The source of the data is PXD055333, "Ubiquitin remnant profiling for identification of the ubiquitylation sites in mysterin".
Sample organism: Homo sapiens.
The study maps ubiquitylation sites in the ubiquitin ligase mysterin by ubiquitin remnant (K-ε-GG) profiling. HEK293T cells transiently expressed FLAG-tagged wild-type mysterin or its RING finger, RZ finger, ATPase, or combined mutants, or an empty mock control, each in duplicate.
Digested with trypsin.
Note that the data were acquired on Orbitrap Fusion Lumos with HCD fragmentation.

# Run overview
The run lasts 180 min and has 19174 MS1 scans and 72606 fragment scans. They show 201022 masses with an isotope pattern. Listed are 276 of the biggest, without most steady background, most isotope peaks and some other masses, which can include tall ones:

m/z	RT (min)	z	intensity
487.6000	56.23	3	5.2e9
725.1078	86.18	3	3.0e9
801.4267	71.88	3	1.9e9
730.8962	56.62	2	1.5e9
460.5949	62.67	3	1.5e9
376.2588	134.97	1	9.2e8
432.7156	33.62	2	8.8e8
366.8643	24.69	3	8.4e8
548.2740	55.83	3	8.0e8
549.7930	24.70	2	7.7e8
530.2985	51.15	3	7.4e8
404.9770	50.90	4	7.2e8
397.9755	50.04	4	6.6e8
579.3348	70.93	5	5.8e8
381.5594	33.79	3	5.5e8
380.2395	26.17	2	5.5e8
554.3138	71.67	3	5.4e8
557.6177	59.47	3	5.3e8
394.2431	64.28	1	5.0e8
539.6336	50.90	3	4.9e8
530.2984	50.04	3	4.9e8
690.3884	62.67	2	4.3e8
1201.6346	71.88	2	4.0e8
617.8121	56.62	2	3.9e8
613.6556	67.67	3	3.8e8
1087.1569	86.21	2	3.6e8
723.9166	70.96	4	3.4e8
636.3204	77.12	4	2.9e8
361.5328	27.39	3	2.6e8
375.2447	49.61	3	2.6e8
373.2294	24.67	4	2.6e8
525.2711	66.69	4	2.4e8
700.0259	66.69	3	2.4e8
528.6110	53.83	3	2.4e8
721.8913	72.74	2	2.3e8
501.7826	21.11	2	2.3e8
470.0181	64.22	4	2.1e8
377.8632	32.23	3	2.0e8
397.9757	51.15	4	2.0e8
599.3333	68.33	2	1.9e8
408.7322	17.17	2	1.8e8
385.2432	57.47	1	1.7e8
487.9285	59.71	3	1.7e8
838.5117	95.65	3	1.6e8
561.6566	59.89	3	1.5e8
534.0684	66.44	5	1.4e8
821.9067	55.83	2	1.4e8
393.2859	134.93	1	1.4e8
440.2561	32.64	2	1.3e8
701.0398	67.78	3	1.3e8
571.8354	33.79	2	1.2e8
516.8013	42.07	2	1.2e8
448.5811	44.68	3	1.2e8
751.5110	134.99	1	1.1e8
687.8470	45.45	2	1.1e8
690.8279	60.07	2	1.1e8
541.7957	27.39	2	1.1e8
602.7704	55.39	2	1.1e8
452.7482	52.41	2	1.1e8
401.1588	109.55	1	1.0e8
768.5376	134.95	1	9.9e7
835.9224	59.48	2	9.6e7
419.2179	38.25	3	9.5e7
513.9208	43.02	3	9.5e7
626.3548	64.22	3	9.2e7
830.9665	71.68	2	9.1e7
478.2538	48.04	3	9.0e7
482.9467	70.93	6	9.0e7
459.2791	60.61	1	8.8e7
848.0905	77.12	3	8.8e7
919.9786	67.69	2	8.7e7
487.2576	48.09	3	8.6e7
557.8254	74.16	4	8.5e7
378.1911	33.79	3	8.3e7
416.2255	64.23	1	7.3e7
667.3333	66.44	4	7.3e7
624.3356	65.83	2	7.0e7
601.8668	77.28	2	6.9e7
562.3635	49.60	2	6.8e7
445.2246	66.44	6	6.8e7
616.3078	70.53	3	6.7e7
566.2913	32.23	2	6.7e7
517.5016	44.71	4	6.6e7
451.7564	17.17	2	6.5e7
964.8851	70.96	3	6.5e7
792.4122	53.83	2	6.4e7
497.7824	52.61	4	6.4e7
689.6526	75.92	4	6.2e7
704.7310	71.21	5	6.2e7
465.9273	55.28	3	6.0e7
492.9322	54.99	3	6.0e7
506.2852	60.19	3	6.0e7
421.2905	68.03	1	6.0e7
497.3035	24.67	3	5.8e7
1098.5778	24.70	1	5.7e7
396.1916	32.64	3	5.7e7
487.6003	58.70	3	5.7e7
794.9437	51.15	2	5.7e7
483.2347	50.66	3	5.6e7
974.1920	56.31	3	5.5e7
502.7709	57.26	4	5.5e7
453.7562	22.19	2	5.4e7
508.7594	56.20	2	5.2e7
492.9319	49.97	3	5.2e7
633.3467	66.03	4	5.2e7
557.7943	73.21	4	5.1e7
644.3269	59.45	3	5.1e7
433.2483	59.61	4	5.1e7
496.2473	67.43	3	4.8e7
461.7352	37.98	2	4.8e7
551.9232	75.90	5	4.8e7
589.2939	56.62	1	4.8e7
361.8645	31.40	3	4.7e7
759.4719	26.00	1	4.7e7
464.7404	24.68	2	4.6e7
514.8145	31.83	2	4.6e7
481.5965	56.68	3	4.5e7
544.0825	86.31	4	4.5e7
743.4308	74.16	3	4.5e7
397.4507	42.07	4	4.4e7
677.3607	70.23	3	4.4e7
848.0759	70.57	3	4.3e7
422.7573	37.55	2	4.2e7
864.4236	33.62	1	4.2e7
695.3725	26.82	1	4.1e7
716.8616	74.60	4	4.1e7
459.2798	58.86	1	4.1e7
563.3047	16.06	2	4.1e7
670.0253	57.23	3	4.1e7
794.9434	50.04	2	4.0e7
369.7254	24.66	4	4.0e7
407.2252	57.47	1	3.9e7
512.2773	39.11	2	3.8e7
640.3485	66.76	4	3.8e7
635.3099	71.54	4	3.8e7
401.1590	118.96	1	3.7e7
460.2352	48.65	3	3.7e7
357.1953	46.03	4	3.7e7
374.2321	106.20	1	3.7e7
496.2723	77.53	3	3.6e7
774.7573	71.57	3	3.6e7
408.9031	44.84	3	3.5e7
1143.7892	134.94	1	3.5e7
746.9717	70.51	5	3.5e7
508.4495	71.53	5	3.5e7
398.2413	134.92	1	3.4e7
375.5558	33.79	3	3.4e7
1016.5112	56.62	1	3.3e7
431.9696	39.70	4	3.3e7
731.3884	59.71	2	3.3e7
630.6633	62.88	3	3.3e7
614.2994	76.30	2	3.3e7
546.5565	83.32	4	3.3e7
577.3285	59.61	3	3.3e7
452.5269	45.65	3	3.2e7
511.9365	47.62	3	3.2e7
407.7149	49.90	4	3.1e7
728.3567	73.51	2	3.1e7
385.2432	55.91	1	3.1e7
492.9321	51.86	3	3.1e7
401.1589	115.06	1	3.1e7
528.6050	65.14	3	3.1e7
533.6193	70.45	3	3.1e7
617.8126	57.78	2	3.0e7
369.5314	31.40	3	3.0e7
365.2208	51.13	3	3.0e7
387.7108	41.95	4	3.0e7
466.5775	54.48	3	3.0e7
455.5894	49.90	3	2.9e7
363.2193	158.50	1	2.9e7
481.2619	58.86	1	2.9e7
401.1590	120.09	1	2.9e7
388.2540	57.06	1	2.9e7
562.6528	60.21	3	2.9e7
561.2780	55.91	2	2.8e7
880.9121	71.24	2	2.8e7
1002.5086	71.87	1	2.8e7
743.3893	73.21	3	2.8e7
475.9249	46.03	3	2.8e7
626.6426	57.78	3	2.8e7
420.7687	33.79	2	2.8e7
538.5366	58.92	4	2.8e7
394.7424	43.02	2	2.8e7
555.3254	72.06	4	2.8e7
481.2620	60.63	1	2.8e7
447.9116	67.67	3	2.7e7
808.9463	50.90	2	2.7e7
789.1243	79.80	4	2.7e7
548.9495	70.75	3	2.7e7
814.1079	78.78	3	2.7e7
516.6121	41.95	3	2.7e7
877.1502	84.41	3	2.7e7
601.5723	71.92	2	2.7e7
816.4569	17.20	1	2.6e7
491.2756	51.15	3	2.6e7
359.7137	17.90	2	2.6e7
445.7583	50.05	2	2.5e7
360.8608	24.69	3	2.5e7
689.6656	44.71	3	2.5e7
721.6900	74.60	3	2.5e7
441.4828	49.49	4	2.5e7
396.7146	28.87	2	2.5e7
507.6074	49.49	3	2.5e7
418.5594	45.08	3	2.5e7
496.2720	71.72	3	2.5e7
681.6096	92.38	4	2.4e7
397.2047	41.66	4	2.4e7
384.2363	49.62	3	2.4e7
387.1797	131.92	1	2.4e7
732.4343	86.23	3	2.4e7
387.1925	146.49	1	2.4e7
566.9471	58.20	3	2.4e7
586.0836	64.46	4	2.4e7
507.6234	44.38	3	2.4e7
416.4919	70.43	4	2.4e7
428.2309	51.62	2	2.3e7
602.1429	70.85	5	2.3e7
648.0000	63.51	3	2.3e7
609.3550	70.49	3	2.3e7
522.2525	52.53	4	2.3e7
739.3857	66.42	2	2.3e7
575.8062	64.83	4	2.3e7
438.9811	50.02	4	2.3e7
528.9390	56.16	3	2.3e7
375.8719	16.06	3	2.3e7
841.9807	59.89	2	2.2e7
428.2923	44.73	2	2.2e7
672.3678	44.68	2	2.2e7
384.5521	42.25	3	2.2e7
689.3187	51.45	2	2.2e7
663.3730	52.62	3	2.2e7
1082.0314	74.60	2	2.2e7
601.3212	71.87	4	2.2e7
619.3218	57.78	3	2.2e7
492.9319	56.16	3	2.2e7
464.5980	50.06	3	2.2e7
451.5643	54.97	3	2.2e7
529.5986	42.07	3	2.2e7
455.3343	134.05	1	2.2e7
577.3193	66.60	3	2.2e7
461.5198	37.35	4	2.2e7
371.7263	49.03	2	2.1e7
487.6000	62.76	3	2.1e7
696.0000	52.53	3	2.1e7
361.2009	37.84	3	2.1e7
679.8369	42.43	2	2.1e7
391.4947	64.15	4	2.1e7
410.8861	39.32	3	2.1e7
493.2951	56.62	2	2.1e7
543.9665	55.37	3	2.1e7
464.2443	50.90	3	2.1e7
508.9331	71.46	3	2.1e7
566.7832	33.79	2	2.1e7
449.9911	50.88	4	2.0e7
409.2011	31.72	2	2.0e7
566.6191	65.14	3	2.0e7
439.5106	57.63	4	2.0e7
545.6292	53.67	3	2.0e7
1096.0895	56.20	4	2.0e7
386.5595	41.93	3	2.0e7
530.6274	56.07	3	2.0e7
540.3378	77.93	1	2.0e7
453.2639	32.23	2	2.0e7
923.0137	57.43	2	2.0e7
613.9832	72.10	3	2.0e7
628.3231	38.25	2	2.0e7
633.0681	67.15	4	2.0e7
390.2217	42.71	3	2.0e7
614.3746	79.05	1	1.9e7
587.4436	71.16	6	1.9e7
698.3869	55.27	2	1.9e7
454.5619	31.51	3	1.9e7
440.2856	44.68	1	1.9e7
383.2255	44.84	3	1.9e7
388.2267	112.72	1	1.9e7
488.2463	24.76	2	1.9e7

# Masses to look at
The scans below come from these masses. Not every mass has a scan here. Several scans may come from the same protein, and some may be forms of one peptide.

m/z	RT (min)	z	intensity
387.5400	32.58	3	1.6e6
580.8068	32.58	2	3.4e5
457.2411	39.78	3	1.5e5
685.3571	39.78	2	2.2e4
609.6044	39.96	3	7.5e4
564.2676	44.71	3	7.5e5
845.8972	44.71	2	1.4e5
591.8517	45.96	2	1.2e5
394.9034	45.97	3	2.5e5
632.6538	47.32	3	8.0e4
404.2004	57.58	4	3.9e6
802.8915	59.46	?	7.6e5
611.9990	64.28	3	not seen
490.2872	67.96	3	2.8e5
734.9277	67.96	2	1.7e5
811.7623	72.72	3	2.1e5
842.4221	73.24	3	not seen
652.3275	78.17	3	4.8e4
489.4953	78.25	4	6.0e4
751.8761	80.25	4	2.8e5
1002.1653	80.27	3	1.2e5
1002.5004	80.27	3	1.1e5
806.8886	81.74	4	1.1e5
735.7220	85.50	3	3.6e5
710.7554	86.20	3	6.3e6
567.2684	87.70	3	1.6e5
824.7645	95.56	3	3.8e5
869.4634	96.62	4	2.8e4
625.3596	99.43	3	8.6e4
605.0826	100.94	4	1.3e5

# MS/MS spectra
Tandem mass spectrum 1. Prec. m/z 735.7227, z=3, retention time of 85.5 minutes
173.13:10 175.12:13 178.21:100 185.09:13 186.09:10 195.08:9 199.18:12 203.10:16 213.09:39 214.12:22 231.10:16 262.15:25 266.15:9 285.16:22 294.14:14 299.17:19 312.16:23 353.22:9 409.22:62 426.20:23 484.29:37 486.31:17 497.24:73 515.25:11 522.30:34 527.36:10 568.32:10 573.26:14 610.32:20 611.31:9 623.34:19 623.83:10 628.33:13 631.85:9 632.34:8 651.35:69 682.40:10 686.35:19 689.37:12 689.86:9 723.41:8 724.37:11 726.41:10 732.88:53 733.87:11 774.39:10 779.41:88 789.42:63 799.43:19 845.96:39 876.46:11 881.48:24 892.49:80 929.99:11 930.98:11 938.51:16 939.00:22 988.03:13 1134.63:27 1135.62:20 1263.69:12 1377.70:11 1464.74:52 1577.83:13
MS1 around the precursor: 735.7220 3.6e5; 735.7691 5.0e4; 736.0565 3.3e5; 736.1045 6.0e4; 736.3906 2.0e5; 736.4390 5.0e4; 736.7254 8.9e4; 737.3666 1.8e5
Match: ETVNALISDQK[+114.0429]LQEIFSR (secure, 99%)
Source protein: Lysine-specific demethylase 3B (KDM3B, Q7LBC6)
Peak annotations: 175.12: y1; 186.09: int(NA); 203.10: a2; 213.09: b2-H2O; 214.12: int(VN); 231.10: b2; 262.15: y2; 285.16: int(VNA); 299.17: int(NAL); 312.16: b3-H2O; 409.22: y3; 426.20: b4-H2O; 484.29: int(QK[+114.0429]L); 497.24: b5-H2O; 515.25: b5; 522.30: y4; 573.26: int(SDQK[+114.0429]); 610.32: b6-H2O; 611.31: b6-NH3; 623.34: y9-NH3++; 628.33: b6; 631.85: y9++; 651.35: y5; 689.37: y10++; 723.41: b7-H2O; 724.37: y11-NH3++; 732.88: y11++; 779.41: y6; 789.42: y12++; 845.96: y13++; 881.48: y14++; 892.49: y7; 929.99: y15-NH3++; 938.51: y15++; 939.00: y15++ iso1; 988.03: y16++; 1134.63: y8; 1377.70: y10; 1464.74: y11; 1577.83: y12

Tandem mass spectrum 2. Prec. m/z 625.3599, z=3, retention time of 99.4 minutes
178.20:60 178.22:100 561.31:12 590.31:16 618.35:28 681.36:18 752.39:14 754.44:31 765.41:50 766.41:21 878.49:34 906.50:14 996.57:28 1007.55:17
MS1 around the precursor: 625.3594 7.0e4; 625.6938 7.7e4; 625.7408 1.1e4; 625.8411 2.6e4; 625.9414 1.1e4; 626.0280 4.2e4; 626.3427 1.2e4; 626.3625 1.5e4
Match: LDK[+114.0429]VLALELFEQITK (probable, 90%)
Source protein: Interferon-induced, double-stranded RNA-activated protein kinase (EIF2AK2, P19525)
Peak annotations: 618.35: y5; 754.44: b6; 765.41: y6; 878.49: y7; 996.57: b8; 1007.55: y8

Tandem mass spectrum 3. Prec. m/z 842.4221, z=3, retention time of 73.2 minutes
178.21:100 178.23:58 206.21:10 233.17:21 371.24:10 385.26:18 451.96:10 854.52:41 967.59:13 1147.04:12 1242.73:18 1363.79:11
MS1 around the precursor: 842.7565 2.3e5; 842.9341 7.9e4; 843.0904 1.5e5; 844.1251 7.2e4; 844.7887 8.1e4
Match: FLEENSSDPTYTSSLGGK[+114.0429]IPIR (uncertain, 60%); else another sequence or form (uncertain, 40%)
Source protein: Ephrin type-B receptor 4 (EPHB4, P54760), if the peptide is right
Peak annotations: 233.17: a2; 385.26: y3; 854.52: y7; 967.59: y8; 1242.73: y11

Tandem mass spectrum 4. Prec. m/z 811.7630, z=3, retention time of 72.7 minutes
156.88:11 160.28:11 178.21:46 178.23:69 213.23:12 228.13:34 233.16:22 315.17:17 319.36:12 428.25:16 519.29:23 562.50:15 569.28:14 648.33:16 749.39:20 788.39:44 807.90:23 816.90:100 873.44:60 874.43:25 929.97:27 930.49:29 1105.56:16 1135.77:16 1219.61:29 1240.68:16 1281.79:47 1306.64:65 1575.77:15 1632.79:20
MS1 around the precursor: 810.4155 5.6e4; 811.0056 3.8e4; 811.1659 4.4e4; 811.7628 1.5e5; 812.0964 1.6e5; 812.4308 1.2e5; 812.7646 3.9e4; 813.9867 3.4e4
Match: LFNSLLLGPTASNNK[+114.0429]TEGSSLR (probable, 90%)
Source protein: Lysine-specific demethylase 3B (KDM3B, Q7LBC6)
Peak annotations: 233.16: a2; 315.17: int(NSL); 428.25: int(NSLL); 519.29: y5; 648.33: y6; 749.39: y7; 788.39: y14++; 807.90: y15-H2O++; 816.90: y15++; 873.44: y16++; 929.97: y17++; 1105.56: y9; 1219.61: y10; 1306.64: y11; 1575.77: y14; 1632.79: y15

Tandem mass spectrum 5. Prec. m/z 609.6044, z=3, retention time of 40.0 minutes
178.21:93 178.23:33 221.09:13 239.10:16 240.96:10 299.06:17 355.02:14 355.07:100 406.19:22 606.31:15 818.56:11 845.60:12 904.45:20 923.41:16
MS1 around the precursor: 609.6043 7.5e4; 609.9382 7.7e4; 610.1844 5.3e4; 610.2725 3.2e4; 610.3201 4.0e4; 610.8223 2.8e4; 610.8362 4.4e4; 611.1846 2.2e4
Match: FK[+114.0429]EQEQDDSTVAC[+57.0215]R (uncertain, 60%); else another sequence or form (uncertain, 40%)
Source protein: Lysine-specific demethylase 3B (KDM3B, Q7LBC6), if the peptide is right
Peak annotations: 406.19: y3; 606.31: y5; 923.41: y8

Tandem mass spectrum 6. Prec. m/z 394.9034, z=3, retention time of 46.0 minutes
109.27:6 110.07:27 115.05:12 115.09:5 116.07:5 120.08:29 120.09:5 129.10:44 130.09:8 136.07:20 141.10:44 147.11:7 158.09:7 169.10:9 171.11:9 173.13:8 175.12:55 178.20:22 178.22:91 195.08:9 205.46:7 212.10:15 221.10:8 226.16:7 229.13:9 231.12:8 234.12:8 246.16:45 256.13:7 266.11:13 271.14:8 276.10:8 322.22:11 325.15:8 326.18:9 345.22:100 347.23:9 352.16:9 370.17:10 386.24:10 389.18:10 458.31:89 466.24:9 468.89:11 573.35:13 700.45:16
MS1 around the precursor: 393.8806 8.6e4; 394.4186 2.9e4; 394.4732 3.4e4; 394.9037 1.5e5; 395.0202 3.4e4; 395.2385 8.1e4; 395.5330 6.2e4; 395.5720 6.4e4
Match: NPASLK[+114.0429]IVAR (secure, 99%)
Source protein: Ephrin type-B receptor 4 (EPHB4, P54760)
Peak annotations: 141.10: int(PA-CO); 158.09: y1-NH3; 169.10: int(PA); 171.11: int(VA); 175.12: y1; 195.08: b2-NH3; 212.10: b2; 229.13: y2-NH3; 246.16: y2; 256.13: int(PAS); 266.11: b3-NH3; 345.22: y3; 352.16: b4-H2O; 370.17: b4; 458.31: y4; 700.45: y5

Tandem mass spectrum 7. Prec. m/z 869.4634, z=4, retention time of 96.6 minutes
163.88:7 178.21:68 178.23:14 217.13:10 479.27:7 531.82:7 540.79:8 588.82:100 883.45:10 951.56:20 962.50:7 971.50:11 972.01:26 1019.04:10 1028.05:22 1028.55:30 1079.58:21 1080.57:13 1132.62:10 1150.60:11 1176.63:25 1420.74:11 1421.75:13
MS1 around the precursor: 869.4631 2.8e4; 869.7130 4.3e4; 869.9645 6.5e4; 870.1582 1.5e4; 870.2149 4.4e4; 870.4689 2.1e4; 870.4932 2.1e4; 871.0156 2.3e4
Match: DLLHSGPGK[+114.0429]LPQTPLDTGIPFPPVFSTSSAGVK (uncertain, 60%); else another sequence or form (uncertain, 40%)
Source protein: Lysine-specific demethylase 3B (KDM3B, Q7LBC6), if the peptide is right
Peak annotations: 588.82: y12++; 883.45: y9; 962.50: b18-H2O++; 971.50: b18++; 972.01: b18++ iso1; 1019.04: b19-H2O++; 1028.05: b19++; 1028.55: b19++ iso1; 1079.58: y11; 1132.62: b10; 1176.63: y12; 1420.74: y14; 1421.75: y14 iso1

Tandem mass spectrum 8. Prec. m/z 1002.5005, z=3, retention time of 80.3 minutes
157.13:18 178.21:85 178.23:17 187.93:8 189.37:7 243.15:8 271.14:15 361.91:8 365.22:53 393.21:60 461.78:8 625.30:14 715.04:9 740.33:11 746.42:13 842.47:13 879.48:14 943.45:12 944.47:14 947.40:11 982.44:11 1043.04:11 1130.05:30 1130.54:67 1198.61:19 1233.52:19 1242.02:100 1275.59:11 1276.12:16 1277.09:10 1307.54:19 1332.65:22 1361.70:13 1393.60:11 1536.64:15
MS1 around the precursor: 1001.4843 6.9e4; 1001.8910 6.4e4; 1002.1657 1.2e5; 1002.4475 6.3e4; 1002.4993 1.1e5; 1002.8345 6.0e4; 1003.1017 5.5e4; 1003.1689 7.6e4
Match: VK[+114.0429]IYQPEGEEGWLYGVVSHQDSITR selected as M+1 (uncertain, 60%); else another sequence or form (uncertain, 40%)
Source protein: Lysine-specific demethylase 3B (KDM3B, Q7LBC6), if the peptide is right
Peak annotations: 746.42: b5; 943.45: y8; 1130.05: y20++; 1130.54: y20++ iso1; 1198.61: y11; 1275.59: y22++; 1361.70: y12

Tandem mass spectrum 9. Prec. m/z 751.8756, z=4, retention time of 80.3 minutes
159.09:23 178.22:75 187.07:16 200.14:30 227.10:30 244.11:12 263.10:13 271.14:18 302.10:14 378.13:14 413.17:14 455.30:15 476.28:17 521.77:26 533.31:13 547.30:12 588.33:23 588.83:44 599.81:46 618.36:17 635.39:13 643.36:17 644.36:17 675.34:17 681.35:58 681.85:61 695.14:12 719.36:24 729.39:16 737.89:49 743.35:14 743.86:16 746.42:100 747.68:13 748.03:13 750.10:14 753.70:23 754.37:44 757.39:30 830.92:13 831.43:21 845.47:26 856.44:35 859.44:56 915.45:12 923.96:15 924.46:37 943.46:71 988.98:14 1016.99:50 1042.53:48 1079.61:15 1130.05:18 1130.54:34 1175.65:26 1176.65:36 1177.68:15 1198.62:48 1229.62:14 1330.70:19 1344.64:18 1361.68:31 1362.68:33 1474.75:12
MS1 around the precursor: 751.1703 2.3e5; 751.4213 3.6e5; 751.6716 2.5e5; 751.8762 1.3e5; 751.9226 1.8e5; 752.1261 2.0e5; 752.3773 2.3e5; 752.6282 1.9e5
Match: VK[+114.0429]IYQPEGEEGWLYGVVSHQDSITR (secure, 99%)
Source protein: Lysine-specific demethylase 3B (KDM3B, Q7LBC6)
Peak annotations: 159.09: imm. W; 187.07: int(EG); 227.10: int(PE); 244.11: int(GW); 413.17: int(PEGE); 455.30: b3; 476.28: y4; 521.77: y9++; 599.81: y11++; 618.36: b4; 681.35: y12++; 681.85: y12++ iso1; 719.36: y6; 729.39: b5-NH3; 737.89: y13++; 746.42: b5; 753.70: y20+++; 830.92: y14++; 856.44: y7; 859.44: y15++; 915.45: y16-NH3++; 923.96: y16++; 943.46: y8; 1016.99: y18++; 1042.53: y9; 1130.05: y20++; 1198.62: y11; 1344.64: b11; 1361.68: y12; 1362.68: y12 iso1; 1474.75: y13

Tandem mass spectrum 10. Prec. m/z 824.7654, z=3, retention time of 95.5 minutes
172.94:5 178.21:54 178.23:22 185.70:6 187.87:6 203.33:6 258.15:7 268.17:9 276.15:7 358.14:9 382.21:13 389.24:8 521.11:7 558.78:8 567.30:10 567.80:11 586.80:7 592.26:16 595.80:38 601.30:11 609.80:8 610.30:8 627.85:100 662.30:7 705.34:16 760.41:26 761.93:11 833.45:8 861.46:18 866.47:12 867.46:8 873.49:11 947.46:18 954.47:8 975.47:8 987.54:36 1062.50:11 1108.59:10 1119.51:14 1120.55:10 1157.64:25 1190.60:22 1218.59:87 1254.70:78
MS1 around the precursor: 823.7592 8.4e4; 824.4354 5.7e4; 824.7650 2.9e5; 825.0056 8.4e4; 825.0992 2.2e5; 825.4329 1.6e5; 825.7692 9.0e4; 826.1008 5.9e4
Match: no confident match

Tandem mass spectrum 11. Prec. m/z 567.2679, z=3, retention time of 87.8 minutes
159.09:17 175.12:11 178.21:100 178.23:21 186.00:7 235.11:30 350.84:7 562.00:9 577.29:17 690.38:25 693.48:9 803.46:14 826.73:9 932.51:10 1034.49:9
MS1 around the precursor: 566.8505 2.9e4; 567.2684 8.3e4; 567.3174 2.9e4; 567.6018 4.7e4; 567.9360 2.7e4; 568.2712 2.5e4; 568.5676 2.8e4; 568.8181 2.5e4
Match: DFWDGFEIIC[+57.0215]K[+114.0429]R (probable, 90%)
Source protein: Lysine-specific demethylase 3B (KDM3B, Q7LBC6)
Peak annotations: 159.09: imm. W; 175.12: y1; 235.11: a2; 577.29: y3; 690.38: y4; 803.46: y5

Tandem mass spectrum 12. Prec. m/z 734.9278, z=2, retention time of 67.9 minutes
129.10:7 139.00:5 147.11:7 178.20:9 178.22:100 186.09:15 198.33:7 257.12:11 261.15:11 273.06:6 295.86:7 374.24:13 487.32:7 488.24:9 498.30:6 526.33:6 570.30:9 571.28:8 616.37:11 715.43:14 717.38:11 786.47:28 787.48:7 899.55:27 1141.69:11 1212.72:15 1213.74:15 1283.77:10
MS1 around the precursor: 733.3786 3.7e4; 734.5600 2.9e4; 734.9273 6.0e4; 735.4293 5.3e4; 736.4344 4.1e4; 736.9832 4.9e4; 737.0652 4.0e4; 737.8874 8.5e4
Match: NAAAK[+114.0429]LAVEILNK (secure, 99%)
Source protein: Interferon-induced, double-stranded RNA-activated protein kinase (EIF2AK2, P19525)
Peak annotations: 129.10: y1-H2O; 147.11: y1; 186.09: b2; 257.12: b3; 261.15: y2; 374.24: y3; 487.32: y4; 498.30: int(AAK[+114.0429]L); 526.33: int(K[+114.0429]LAV); 570.30: b5; 616.37: y5; 715.43: y6; 786.47: y7; 899.55: y8; 1141.69: y9; 1212.72: y10; 1283.77: y11

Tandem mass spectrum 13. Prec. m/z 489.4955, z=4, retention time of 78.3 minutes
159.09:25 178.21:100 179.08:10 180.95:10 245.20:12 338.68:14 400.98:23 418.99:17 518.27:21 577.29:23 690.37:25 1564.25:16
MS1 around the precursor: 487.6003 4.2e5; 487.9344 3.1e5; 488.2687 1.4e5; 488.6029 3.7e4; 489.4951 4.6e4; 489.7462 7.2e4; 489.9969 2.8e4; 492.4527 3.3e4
Match: VRDFWDGFEIIC[+57.0215]K[+114.0429]R (uncertain, 60%); else another sequence or form (uncertain, 40%)
Source protein: Lysine-specific demethylase 3B (KDM3B, Q7LBC6), if the peptide is right
Peak annotations: 159.09: imm. W; 518.27: b4; 577.29: y3; 690.37: y4

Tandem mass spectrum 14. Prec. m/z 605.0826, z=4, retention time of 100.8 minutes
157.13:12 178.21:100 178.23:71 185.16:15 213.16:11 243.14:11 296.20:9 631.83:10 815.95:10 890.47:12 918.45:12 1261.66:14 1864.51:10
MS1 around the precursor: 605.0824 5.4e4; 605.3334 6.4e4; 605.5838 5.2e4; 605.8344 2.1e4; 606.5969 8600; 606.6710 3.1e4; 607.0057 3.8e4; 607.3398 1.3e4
Match: VLALELFEQITK[+114.0429]GVDYIHSK (uncertain, 60%); else another sequence or form (uncertain, 40%)
Source protein: Interferon-induced, double-stranded RNA-activated protein kinase (EIF2AK2, P19525), if the peptide is right
Peak annotations: 185.16: a2; 213.16: b2; 918.45: y8; 1261.66: y10

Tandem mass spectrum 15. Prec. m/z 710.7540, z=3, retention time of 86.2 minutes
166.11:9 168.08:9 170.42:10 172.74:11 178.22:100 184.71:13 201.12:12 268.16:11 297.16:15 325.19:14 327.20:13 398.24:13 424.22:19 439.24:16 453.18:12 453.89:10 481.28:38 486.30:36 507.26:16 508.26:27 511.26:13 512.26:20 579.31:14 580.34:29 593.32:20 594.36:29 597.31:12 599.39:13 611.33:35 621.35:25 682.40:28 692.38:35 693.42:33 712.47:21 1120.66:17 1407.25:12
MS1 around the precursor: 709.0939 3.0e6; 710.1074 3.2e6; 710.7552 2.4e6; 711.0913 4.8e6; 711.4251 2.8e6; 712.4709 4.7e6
Match: not identified

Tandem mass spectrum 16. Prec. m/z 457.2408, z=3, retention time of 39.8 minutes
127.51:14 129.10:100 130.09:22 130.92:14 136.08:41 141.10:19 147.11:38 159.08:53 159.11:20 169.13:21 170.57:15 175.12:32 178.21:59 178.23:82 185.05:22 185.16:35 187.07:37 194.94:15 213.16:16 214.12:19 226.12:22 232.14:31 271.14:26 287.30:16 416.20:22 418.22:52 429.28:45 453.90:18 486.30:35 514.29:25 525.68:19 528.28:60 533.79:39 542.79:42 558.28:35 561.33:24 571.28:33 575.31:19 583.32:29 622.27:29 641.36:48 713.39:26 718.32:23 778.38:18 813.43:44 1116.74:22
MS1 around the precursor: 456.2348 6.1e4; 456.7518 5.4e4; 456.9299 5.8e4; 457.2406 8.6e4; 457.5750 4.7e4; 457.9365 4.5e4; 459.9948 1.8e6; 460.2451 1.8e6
Match: DAVGTLK[+114.0429]AHESK (secure, 99%)
Source protein: Lysine-specific demethylase 3B (KDM3B, Q7LBC6)
Peak annotations: 129.10: y1-H2O; 130.09: y1-NH3; 147.11: y1; 159.08: a2; 187.07: b2; 533.79: y9-H2O++; 542.79: y9++; 571.28: y5; 583.32: y10-H2O++; 813.43: y6

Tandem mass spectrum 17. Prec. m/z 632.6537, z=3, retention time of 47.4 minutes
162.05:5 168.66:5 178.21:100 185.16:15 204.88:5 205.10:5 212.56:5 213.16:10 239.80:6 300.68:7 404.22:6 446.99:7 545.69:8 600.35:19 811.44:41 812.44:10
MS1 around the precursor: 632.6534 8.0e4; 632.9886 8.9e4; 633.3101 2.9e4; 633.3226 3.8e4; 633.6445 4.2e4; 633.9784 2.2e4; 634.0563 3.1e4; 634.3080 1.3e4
Match: VLEEEENK[+114.0429]PNPVTQR (probable, 90%)
Source protein: 3-hydroxy-3-methylglutaryl-coenzyme A reductase (HMGCR, P04035)
Peak annotations: 185.16: a2; 213.16: b2; 300.68: y5++; 404.22: y3; 600.35: y5; 811.44: y7

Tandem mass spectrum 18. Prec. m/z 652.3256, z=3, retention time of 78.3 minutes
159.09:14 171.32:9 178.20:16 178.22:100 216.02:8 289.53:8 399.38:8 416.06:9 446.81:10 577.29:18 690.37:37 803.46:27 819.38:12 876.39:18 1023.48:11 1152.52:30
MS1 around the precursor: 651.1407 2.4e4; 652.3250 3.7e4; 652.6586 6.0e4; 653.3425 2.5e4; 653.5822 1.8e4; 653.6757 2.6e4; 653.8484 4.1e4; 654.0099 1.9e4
Compared with scan 11, this peptide measures about 255.17 Da heavier. The peaks in common include scan 11's y3, y4 and y5.
Match: VRDFWDGFEIIC[+57.0215]K[+114.0429]R (probable, 90%)
Source protein: Lysine-specific demethylase 3B (KDM3B, Q7LBC6)
Peak annotations: 159.09: imm. W; 577.29: y3; 690.37: y4; 803.46: y5; 819.38: b6; 876.39: b7; 1023.48: b8; 1152.52: b9

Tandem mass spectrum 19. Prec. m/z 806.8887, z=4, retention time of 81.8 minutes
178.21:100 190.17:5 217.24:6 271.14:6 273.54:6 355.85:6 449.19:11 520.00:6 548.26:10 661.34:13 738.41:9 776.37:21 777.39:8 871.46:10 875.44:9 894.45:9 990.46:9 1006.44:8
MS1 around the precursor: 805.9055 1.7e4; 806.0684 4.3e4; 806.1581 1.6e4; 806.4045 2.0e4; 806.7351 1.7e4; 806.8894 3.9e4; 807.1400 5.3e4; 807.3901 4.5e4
Match: LK[+114.0429]SELWKPEAFSQEFGDQDVDLVNC[+57.0215]R (favoured, 65%); else LKSELWK[+114.0429]PEAFSQEFGDQDVDLVNC[+57.0215]R (outside chance, 25%)
Positional isomers that this scan does not fully resolve.
Source protein: Lysine-specific demethylase 3B (KDM3B, Q7LBC6)
Peak annotations for the first candidate: 449.19: y3; 548.26: y4; 661.34: y5; 776.37: y6; 871.46: b6; 875.44: y7; 894.45: b14++; 990.46: y8

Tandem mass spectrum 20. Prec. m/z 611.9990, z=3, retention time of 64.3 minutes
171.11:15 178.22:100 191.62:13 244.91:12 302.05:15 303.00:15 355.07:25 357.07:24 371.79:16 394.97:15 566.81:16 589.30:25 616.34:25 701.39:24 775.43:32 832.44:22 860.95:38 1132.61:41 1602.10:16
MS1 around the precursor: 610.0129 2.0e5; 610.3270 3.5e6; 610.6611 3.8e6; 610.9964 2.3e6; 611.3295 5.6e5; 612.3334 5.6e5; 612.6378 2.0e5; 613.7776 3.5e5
Match: IGDFGLVTSLK[+114.0429]NDGKR (favoured, 65%); else IGDFGLVTSLKNDGK[+114.0429]R (outside chance, 25%)
Positional isomers that this scan does not fully resolve.
Source protein: Interferon-induced, double-stranded RNA-activated protein kinase (EIF2AK2, P19525)
Peak annotations for the first candidate: 171.11: b2; 566.81: y9++; 589.30: y5; 616.34: y10++; 701.39: y12++; 832.44: y14++; 860.95: y15++; 1132.61: y9

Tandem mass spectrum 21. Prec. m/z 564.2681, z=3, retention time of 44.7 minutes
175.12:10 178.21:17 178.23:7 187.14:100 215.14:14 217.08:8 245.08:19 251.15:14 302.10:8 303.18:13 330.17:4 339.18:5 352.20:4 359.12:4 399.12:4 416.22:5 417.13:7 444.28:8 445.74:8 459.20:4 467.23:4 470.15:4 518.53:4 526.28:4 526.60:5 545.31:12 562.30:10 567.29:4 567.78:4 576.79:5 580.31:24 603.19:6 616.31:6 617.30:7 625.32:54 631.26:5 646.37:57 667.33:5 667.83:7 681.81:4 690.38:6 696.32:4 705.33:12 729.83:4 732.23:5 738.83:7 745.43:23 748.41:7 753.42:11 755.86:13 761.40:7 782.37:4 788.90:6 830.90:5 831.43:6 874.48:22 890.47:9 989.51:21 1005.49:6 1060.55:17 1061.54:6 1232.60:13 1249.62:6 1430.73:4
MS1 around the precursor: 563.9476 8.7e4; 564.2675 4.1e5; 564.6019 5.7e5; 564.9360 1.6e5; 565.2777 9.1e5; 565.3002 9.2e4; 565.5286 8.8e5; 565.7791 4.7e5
Match: TIDEGDADEVTK[+114.0429]QR (secure, 99%)
Source protein: Lysine-specific demethylase 3B (KDM3B, Q7LBC6)
Peak annotations: 175.12: y1; 187.14: a2; 215.14: b2; 217.08: int(DE-CO); 245.08: int(DE); 302.10: int(DEG); 303.18: y2; 330.17: b3; 417.13: int(DEGD); 459.20: b4; 545.31: y3; 631.26: b6; 646.37: y4; 729.83: y12-H2O++; 738.83: y12++; 745.43: y5; 874.48: y6; 989.51: y7; 1060.55: y8; 1232.60: y10

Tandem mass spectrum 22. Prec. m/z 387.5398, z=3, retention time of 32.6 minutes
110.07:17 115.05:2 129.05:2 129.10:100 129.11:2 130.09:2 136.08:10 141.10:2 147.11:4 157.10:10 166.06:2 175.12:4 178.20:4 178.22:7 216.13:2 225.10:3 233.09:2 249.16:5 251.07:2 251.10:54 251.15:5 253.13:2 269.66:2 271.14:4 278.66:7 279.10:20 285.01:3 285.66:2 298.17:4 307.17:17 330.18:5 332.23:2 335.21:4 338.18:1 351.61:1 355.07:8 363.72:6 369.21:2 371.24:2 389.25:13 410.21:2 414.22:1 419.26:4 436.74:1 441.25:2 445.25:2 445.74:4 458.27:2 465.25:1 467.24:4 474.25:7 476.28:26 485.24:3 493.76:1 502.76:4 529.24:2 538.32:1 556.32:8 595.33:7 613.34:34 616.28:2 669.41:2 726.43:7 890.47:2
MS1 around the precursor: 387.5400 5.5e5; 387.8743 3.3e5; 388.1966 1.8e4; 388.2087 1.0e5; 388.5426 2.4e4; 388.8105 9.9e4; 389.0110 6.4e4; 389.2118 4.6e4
Match: GVDYIHSK[+114.0429]K (secure, 99%)
Source protein: Interferon-induced, double-stranded RNA-activated protein kinase (EIF2AK2, P19525)
Peak annotations: 110.07: imm. H; 129.10: a2; 130.09: y1-NH3; 136.08: imm. Y; 147.11: y1; 157.10: b2; 225.10: int(HS); 251.10: int(DY-CO); 251.15: int(IH); 279.10: int(DY); 298.17: y4-H2O++; 307.17: y4++; 330.18: int(SK[+114.0429]); 338.18: int(IHS); 363.72: y5++; 371.24: y2-H2O; 389.25: y2; 436.74: y6-NH3++; 445.25: y6++; 458.27: y3-H2O; 467.24: int(HSK[+114.0429]); 476.28: y3; 493.76: y7-H2O++; 502.76: y7++; 529.24: int(DYIH); 595.33: y4-H2O; 613.34: y4; 726.43: y5

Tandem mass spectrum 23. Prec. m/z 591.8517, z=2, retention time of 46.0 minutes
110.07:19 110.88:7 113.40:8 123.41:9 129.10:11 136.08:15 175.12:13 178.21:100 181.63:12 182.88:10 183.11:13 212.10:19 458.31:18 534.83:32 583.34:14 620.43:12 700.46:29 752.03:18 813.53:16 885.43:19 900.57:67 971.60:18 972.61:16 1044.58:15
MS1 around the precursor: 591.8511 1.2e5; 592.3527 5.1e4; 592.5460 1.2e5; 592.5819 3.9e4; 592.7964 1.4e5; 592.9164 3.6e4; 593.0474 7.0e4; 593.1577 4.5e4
The same neutral mass as scan 6, at another charge and at about the same time. Recurring here: that scan's b2, y1, y4 and y5.
Match: NPASLK[+114.0429]IVAR (secure, 99%)
Source protein: Ephrin type-B receptor 4 (EPHB4, P54760)
Peak annotations: 175.12: y1; 212.10: b2; 458.31: y4; 534.83: y9++; 583.34: precursor-NH3++; 700.46: y5; 813.53: y6; 900.57: y7; 971.60: y8

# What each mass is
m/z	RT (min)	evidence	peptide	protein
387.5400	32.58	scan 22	GVDYIHSK[+114.0429]K	EIF2AK2
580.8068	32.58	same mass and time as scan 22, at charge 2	GVDYIHSK[+114.0429]K	EIF2AK2
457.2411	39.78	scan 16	DAVGTLK[+114.0429]AHESK	KDM3B
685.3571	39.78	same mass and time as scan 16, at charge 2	DAVGTLK[+114.0429]AHESK	KDM3B
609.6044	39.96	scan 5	FK[+114.0429]EQEQDDSTVAC[+57.0215]R (uncertain)	KDM3B, if the peptide is right
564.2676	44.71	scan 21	TIDEGDADEVTK[+114.0429]QR	KDM3B
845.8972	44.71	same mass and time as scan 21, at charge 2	TIDEGDADEVTK[+114.0429]QR	KDM3B
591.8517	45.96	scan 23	NPASLK[+114.0429]IVAR	EPHB4
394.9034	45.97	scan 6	NPASLK[+114.0429]IVAR	EPHB4
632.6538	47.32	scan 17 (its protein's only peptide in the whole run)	VLEEEENK[+114.0429]PNPVTQR	HMGCR (rests on one peptide)
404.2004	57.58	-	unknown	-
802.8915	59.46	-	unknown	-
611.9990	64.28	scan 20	IGDFGLVTSLK[+114.0429]NDGKR (site uncertain)	EIF2AK2
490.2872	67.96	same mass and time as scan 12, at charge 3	NAAAK[+114.0429]LAVEILNK	EIF2AK2
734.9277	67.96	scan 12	NAAAK[+114.0429]LAVEILNK	EIF2AK2
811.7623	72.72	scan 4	LFNSLLLGPTASNNK[+114.0429]TEGSSLR	KDM3B
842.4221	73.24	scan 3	FLEENSSDPTYTSSLGGK[+114.0429]IPIR (uncertain)	EPHB4, if the peptide is right
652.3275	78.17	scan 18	VRDFWDGFEIIC[+57.0215]K[+114.0429]R	KDM3B
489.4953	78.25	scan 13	VRDFWDGFEIIC[+57.0215]K[+114.0429]R (uncertain)	KDM3B, if the peptide is right
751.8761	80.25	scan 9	VK[+114.0429]IYQPEGEEGWLYGVVSHQDSITR	KDM3B
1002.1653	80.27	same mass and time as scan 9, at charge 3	VK[+114.0429]IYQPEGEEGWLYGVVSHQDSITR	KDM3B
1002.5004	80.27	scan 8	VK[+114.0429]IYQPEGEEGWLYGVVSHQDSITR selected as M+1 (uncertain)	KDM3B, if the peptide is right
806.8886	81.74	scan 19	LK[+114.0429]SELWKPEAFSQEFGDQDVDLVNC[+57.0215]R (site uncertain)	KDM3B
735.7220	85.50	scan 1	ETVNALISDQK[+114.0429]LQEIFSR	KDM3B
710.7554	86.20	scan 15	unknown	-
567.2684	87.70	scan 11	DFWDGFEIIC[+57.0215]K[+114.0429]R	KDM3B
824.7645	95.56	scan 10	unknown	-
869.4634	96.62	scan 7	DLLHSGPGK[+114.0429]LPQTPLDTGIPFPPVFSTSSAGVK (uncertain)	KDM3B, if the peptide is right
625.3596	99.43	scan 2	LDK[+114.0429]VLALELFEQITK	EIF2AK2
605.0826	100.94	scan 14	VLALELFEQITK[+114.0429]GVDYIHSK (uncertain)	EIF2AK2, if the peptide is right

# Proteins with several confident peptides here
- Scans 1, 4, 9, 11, 16, 18, 19 and 21: 8 peptides of Lysine-specific demethylase 3B (KDM3B, Q7LBC6). These scans cover residues 176-193, 203-227, 1273-1294, 1424-1449, 1459-1472, 1589-1602 and 1746-1757 of its 1761 residues. Scans 5, 7, 8 and 13 may belong here too.
- Scans 2, 12, 20 and 22: 4 peptides of Interferon-induced, double-stranded RNA-activated protein kinase (EIF2AK2, P19525). These scans cover residues 65-77, 386-409 and 430-445 of its 551 residues. Scan 14 may belong here too.